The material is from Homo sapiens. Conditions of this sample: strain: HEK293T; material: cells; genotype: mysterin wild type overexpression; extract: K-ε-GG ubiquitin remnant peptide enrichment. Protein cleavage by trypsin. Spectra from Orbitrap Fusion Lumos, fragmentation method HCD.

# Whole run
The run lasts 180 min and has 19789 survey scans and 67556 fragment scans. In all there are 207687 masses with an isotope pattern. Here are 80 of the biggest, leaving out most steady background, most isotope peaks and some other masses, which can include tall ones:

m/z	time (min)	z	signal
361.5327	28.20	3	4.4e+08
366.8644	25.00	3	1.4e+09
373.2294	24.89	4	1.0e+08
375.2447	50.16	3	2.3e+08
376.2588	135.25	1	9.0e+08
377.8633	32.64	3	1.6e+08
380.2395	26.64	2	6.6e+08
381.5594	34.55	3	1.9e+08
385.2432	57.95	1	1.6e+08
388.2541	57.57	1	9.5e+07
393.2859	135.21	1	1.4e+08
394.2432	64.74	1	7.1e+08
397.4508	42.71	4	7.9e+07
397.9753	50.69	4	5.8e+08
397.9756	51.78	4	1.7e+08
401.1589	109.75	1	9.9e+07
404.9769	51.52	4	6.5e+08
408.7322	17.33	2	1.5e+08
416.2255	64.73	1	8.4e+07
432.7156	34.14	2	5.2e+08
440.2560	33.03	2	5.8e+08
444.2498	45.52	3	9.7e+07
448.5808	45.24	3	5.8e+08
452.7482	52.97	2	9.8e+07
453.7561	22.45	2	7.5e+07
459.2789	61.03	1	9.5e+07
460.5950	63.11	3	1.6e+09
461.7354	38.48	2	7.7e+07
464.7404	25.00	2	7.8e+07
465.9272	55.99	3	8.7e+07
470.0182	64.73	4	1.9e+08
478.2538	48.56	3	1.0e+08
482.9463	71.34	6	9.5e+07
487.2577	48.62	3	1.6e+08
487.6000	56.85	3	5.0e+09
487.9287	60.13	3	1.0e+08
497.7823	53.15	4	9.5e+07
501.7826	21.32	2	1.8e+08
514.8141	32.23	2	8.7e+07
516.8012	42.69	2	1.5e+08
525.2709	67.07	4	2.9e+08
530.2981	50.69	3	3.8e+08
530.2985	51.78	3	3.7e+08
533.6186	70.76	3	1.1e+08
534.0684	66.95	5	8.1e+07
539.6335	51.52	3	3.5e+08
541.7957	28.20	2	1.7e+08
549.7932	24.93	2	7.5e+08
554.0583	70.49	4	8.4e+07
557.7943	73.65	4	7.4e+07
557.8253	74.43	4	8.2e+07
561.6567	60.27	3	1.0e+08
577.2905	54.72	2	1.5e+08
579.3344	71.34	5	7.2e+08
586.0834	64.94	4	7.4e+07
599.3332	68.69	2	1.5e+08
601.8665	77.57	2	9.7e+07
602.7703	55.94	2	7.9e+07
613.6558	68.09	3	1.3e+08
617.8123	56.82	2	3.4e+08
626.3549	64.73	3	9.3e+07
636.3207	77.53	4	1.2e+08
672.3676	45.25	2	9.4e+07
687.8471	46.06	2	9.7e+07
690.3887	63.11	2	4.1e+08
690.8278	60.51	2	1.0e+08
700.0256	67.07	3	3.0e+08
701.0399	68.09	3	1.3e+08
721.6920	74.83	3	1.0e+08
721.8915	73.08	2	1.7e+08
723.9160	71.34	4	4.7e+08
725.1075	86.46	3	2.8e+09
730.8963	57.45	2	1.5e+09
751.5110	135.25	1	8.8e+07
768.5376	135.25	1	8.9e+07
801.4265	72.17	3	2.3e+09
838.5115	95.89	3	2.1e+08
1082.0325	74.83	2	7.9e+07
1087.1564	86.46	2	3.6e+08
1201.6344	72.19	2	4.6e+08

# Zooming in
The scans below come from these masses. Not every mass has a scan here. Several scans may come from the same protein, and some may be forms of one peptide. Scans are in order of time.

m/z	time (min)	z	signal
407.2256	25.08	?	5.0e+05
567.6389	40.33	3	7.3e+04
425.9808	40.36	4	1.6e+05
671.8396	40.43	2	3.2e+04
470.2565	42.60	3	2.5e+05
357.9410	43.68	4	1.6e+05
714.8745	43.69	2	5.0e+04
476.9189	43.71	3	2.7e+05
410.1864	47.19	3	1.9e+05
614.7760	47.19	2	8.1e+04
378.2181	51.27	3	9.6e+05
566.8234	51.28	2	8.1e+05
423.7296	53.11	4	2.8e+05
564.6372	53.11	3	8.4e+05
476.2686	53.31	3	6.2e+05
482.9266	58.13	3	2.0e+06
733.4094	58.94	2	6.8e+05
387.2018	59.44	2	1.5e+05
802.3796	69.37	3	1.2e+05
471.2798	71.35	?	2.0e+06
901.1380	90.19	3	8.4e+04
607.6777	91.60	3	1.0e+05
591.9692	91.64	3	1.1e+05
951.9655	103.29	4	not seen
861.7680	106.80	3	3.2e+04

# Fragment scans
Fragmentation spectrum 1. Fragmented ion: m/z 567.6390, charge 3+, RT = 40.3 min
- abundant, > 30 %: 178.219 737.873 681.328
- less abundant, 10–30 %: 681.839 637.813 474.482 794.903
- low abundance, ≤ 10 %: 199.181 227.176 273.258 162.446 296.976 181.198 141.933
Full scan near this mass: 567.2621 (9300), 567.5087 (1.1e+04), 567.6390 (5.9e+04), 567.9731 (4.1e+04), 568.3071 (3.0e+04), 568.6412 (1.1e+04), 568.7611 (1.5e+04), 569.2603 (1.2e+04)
Peak annotations: a2 (199.181), b2 (227.176), y9(2+) (637.813), y10(2+) (681.328), y11(2+) (737.873)
Proposed peptide: LLLSK(+114.04)GHSC(+57.02)YRPR (0.90)

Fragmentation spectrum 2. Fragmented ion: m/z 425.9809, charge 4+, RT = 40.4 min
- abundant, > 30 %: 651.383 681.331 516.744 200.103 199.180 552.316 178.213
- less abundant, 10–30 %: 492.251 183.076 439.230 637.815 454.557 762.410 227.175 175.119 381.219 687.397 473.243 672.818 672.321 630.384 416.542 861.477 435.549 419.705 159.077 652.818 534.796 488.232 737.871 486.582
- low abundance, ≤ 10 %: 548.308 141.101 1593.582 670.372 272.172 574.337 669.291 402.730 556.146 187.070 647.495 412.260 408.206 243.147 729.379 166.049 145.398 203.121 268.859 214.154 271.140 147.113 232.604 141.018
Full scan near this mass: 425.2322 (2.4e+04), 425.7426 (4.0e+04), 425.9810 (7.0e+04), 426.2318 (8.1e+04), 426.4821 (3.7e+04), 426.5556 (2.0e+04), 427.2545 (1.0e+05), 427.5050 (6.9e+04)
Same neutral mass as scan 1, at another charge and at about the same time. Shared peaks include scan 1's b2, y9(2+), y10(2+) and y11(2+).
Peak annotations: y1 (175.119), a2 (199.180), b2 (227.175), y2 (272.172), y6(2+) (419.705), y10(3+) (454.557), y7(2+) (488.232), y11(3+) (492.251), y8(2+) (516.744), y9(2+) (637.815), y10-18(2+) (672.321), y10-17(2+) (672.818), y10(2+) (681.331), y11(2+) (737.871)
Proposed peptide: LLLSK(+114.04)GHSC(+57.02)YRPR (0.99)

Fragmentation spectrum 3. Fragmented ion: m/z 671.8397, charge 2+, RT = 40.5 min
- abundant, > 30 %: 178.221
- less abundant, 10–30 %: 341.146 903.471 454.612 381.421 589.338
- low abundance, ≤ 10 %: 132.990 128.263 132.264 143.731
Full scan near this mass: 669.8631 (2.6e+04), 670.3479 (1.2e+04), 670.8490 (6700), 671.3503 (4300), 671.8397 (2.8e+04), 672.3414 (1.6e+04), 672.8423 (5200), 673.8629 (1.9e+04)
Peak annotations: b3 (341.146), y4 (589.338), y7 (903.471)
Proposed peptide: (-17.03)-QTQVNEATK(+114.04)AR (0.90)

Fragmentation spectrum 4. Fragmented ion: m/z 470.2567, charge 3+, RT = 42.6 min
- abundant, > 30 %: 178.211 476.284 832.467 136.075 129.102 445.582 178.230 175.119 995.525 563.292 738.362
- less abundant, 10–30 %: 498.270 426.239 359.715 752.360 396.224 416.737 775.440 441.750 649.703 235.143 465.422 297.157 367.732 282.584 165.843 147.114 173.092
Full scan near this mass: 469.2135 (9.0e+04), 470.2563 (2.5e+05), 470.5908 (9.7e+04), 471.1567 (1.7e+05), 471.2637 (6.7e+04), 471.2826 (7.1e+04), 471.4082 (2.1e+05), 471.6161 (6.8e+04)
Peak annotations: immonium Y (136.075), y1 (175.119), b3-18 (297.157), y5(2+) (359.715), b4-18 (396.224), y7(2+) (416.737), y4 (476.284), y8(2+) (498.270), y6 (775.440), y7 (832.467), y8 (995.525)
Proposed peptide: QSVVYGGK(+114.04)STIR (0.99)

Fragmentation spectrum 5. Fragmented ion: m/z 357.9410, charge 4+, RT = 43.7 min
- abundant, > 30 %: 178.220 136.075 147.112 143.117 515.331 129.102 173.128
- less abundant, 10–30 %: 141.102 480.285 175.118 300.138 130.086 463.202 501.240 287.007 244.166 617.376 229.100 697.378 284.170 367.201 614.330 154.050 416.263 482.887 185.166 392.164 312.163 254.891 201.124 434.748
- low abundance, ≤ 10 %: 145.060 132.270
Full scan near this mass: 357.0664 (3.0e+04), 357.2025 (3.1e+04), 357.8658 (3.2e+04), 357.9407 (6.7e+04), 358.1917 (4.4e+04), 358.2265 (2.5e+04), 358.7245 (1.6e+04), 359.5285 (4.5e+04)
Peak annotations: y1-18 (129.102), y1-17 (130.086), immonium Y (136.075), y1 (147.112), y2 (284.170), int PMA (300.138), b3 (392.164), b4 (463.202), y5 (697.378)
Proposed peptide: YPMAVGLNK(+114.04)GHK (0.90)

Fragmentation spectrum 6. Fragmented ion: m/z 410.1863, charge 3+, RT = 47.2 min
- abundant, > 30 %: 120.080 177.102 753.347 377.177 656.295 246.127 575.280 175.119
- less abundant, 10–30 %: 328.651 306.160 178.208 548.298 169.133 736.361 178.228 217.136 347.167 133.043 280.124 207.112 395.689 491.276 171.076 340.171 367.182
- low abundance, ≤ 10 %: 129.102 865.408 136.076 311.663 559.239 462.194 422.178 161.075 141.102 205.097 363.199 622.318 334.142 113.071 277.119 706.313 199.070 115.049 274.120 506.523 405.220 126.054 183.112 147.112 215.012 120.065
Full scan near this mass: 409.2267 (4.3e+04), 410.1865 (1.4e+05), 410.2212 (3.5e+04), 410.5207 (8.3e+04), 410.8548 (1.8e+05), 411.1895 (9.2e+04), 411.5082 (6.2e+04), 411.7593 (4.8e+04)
Peak annotations: immonium F (120.080), y1 (175.119), b2-18 (199.070), y2 (306.160), int FEG (334.142), y4(2+) (340.171), b7(2+) (462.194), y3 (548.298), y5 (736.361), y6 (865.408)
Proposed peptide: ESFEGMK(+114.04)MR (0.99)

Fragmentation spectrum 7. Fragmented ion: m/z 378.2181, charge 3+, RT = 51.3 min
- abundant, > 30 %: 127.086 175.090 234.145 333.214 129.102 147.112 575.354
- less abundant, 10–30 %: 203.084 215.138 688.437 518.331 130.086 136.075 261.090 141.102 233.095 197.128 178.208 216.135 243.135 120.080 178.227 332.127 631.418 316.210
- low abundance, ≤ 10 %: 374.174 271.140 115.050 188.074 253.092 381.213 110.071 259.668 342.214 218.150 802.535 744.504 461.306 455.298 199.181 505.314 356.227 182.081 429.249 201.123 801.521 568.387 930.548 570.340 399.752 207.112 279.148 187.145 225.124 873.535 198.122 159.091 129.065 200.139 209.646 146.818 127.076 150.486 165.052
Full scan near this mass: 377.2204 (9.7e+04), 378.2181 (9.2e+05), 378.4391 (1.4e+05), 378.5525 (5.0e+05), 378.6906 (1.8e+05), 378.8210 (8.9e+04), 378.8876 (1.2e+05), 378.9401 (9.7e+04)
Peak annotations: y1-18 (129.102), y1-17 (130.086), y1 (147.112), a2 (175.090), b2 (203.084), y2-18 (216.135), y2 (234.145), b3 (332.127), y3 (333.214), int MEL (374.174), int K(+114.04)VS (429.249), int LK(+114.04)V (455.298), y4 (575.354), y5 (688.437), y6 (801.521), y7 (930.548)
Proposed peptide: AMELLK(+114.04)VSK (0.99)

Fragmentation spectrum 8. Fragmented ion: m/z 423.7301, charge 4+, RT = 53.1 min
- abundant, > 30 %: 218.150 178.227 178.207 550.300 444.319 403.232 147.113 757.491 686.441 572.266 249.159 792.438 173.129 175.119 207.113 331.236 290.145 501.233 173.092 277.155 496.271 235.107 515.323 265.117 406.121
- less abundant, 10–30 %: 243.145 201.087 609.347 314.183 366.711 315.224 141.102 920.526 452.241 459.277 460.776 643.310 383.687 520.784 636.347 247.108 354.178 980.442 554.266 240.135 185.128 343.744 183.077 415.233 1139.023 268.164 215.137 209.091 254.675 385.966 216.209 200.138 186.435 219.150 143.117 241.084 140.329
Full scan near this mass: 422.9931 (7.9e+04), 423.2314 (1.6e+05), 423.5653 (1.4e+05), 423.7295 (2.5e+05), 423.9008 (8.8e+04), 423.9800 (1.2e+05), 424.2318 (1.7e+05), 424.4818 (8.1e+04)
Peak annotations: y1 (147.113), y2-18 (200.138), y2 (218.150), b2 (243.145), y3 (331.236), b3-18 (354.178), y4 (444.319), y7(2+) (460.776), b4 (501.233), b5-18 (554.266), b5 (572.266), b6 (643.310), y6 (757.491)
Proposed peptide: NKEEAAEYAK(+114.04)LLAK (0.99)

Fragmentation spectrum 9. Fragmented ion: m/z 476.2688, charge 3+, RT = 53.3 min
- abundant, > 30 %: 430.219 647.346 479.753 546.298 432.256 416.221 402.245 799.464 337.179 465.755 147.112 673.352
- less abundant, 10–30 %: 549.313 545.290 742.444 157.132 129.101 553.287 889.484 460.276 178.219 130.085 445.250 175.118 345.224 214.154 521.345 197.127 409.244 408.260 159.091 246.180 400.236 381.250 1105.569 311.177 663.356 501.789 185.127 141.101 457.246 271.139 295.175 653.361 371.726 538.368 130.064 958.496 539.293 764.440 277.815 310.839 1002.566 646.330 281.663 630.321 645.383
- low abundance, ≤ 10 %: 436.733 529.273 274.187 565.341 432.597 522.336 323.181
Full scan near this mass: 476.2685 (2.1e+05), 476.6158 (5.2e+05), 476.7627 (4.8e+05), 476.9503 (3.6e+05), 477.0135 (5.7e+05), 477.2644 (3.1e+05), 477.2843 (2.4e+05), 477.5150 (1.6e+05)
Peak annotations: y1 (175.118), y3 (345.224), y4 (402.245), y5 (549.313), y6-17 (646.330), y6 (663.356), b6 (764.440)
Proposed peptide: K(+114.04)HLGTLNFGGIR (0.90)

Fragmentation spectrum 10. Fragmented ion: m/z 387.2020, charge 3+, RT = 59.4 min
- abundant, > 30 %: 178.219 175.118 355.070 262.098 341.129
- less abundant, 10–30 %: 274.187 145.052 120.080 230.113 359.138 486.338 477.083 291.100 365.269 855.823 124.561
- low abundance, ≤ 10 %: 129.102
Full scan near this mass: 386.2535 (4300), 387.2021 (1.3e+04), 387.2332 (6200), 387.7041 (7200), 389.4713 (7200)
Peak annotations: -
Proposed peptide: not identified

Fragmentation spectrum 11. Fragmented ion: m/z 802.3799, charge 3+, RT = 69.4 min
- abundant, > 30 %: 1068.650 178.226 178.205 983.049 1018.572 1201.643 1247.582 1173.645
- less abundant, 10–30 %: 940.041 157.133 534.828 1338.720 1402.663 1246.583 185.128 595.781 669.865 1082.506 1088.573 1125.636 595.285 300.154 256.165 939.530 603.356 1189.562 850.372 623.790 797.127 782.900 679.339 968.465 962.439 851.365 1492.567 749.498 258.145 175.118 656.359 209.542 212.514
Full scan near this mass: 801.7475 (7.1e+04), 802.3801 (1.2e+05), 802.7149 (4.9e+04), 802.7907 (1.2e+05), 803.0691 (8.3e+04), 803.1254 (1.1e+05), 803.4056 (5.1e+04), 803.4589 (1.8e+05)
Peak annotations: a2 (157.133), y1 (175.118), b2 (185.128), b3 (256.165), y10(2+) (595.285), y11(2+) (623.790), y8 (850.372), y10 (1189.562), y11 (1246.583), y11 iso1 (1247.582), y13 (1402.663)
Proposed peptide: ALALDC(+57.02)EMVGVGPK(+114.04)GEESMAAR (0.90)

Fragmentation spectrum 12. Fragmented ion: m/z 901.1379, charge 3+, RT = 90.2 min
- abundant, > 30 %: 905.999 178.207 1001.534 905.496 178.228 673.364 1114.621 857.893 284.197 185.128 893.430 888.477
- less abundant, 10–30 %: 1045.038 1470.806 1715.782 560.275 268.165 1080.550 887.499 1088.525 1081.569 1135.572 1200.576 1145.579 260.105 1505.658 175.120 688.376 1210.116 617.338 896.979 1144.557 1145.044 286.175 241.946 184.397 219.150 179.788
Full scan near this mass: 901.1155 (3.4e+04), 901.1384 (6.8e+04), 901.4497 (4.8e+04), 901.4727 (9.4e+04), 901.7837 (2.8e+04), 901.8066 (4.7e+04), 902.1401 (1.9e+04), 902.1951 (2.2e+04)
Peak annotations: y1 (175.120), b2 (185.128), b3 (284.197), y4 (560.275), y5 (673.364), y7 (887.499), y14-17(2+) (896.979), y14(2+) (905.496), y14(2+) iso1 (905.999), y8 (1001.534), y9 (1114.621), y18-17(2+) (1135.572), y11 (1470.806)
Proposed peptide: LAVMQAYDPEINK(+114.04)LNTILQEQR (0.90)

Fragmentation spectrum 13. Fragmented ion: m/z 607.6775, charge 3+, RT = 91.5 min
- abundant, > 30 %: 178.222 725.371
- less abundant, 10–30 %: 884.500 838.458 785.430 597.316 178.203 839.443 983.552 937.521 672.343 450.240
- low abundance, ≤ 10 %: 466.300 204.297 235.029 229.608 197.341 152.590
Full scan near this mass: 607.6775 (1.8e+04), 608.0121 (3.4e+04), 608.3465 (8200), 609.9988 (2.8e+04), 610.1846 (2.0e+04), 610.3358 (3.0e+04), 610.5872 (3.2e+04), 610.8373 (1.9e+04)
Peak annotations: -
Proposed peptide: no reliable match

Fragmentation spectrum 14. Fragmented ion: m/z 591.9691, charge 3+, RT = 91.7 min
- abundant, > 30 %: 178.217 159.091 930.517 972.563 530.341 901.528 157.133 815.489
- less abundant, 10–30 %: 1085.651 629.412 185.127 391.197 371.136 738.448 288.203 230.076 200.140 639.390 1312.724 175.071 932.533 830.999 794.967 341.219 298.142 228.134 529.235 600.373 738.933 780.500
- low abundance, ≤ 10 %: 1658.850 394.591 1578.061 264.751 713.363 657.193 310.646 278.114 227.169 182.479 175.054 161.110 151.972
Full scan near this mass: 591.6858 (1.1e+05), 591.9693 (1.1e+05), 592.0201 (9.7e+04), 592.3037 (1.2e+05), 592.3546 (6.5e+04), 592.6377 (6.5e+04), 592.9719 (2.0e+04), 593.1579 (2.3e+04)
Peak annotations: immonium W (159.091), a2 (175.071), y2 (288.203), b3-18 (371.136), y3 (530.341), y4 (629.412), y5 (815.489), y6 (930.517)
Proposed peptide: DSWLDNIDWVK(+114.04)IR (0.99)

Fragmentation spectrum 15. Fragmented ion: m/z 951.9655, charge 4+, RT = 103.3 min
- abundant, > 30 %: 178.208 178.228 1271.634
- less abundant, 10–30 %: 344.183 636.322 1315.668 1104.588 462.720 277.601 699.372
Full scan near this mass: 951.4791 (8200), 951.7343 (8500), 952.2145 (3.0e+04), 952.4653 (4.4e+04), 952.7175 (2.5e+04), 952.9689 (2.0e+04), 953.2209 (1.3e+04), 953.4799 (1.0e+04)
Peak annotations: b3 (344.183), y11(2+) (636.322), b6 (699.372), y11 (1271.634)
Proposed peptide: (+42.01)-STIQNLQSFDPFADATK(+114.04)GDDLLPAGTEDYIHIR (0.60); or other (0.40)

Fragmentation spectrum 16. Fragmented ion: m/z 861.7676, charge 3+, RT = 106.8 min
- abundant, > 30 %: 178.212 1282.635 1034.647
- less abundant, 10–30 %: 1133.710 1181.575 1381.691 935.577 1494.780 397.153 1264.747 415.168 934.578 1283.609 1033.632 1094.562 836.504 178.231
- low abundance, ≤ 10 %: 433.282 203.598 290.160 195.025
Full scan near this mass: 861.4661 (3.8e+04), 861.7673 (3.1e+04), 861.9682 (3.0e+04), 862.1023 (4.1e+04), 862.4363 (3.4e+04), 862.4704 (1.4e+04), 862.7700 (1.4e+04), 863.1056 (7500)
Peak annotations: b4-18 (415.168), y9 (1094.562), y10 (1181.575), y11 (1282.635), y12 (1381.691), y13 (1494.780)
Proposed peptide: EMATISEDVIIVTSSLTK(+114.04)DMTGK (0.50); or EMATISEDVIIVTSSLTKDMTGK(+114.04) (0.10); or other (0.40)

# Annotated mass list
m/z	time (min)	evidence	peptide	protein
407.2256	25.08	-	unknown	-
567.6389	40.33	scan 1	LLLSK(+114.04)GHSC(+57.02)YRPR	RPS6
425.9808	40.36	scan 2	LLLSK(+114.04)GHSC(+57.02)YRPR	RPS6
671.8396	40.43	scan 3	(-17.03)-QTQVNEATK(+114.04)AR	PRPF31
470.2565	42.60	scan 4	QSVVYGGK(+114.04)STIR	PRPF31
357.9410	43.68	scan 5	YPMAVGLNK(+114.04)GHK	RPL36
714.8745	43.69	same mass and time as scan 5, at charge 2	YPMAVGLNK(+114.04)GHK	RPL36
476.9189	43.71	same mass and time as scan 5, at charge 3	YPMAVGLNK(+114.04)GHK	RPL36
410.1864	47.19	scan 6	ESFEGMK(+114.04)MR	TMEM87A
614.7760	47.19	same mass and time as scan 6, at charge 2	ESFEGMK(+114.04)MR	TMEM87A
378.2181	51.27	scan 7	AMELLK(+114.04)VSK	RPL36
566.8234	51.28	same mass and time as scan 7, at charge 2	AMELLK(+114.04)VSK	RPL36
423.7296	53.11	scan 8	NKEEAAEYAK(+114.04)LLAK	RPS6
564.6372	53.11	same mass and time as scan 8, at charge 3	NKEEAAEYAK(+114.04)LLAK	RPS6
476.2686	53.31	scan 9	K(+114.04)HLGTLNFGGIR	ATP6V0A1
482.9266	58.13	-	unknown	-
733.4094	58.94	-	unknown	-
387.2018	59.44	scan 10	unknown	-
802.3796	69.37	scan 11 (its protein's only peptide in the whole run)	ALALDC(+57.02)EMVGVGPK(+114.04)GEESMAAR	REXO4 (rests on one peptide)
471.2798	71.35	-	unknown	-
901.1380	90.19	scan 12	LAVMQAYDPEINK(+114.04)LNTILQEQR	TRIM13
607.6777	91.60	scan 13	unknown	-
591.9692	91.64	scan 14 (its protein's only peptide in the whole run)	DSWLDNIDWVK(+114.04)IR	CD2BP2 (rests on one peptide)
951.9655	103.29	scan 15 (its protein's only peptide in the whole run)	(+42.01)-STIQNLQSFDPFADATK(+114.04)GDDLLPAGTEDYIHIR (uncertain)	EIF1B, if the peptide is right (rests on one peptide)
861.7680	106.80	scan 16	EMATISEDVIIVTSSLTK(+114.04)DMTGK (uncertain)	COPG2, if the peptide is right

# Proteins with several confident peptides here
- Scans 1, 2 and 8: 2 peptides of Small ribosomal subunit protein eS6 (RPS6, P62753). These scans cover residues 75-87 and 202-215 of its 249 residues.
- Scans 3 and 4: 2 peptides of U4/U6 small nuclear ribonucleoprotein Prp31 (PRPF31, Q8WWY3). These scans cover residues 409-419 and 431-442 of its 499 residues.
- Scans 5 and 7: 2 peptides of Large ribosomal subunit protein eL36 (RPL36, Q9Y3U8). These scans cover residues 5-16 and 57-65 of its 105 residues.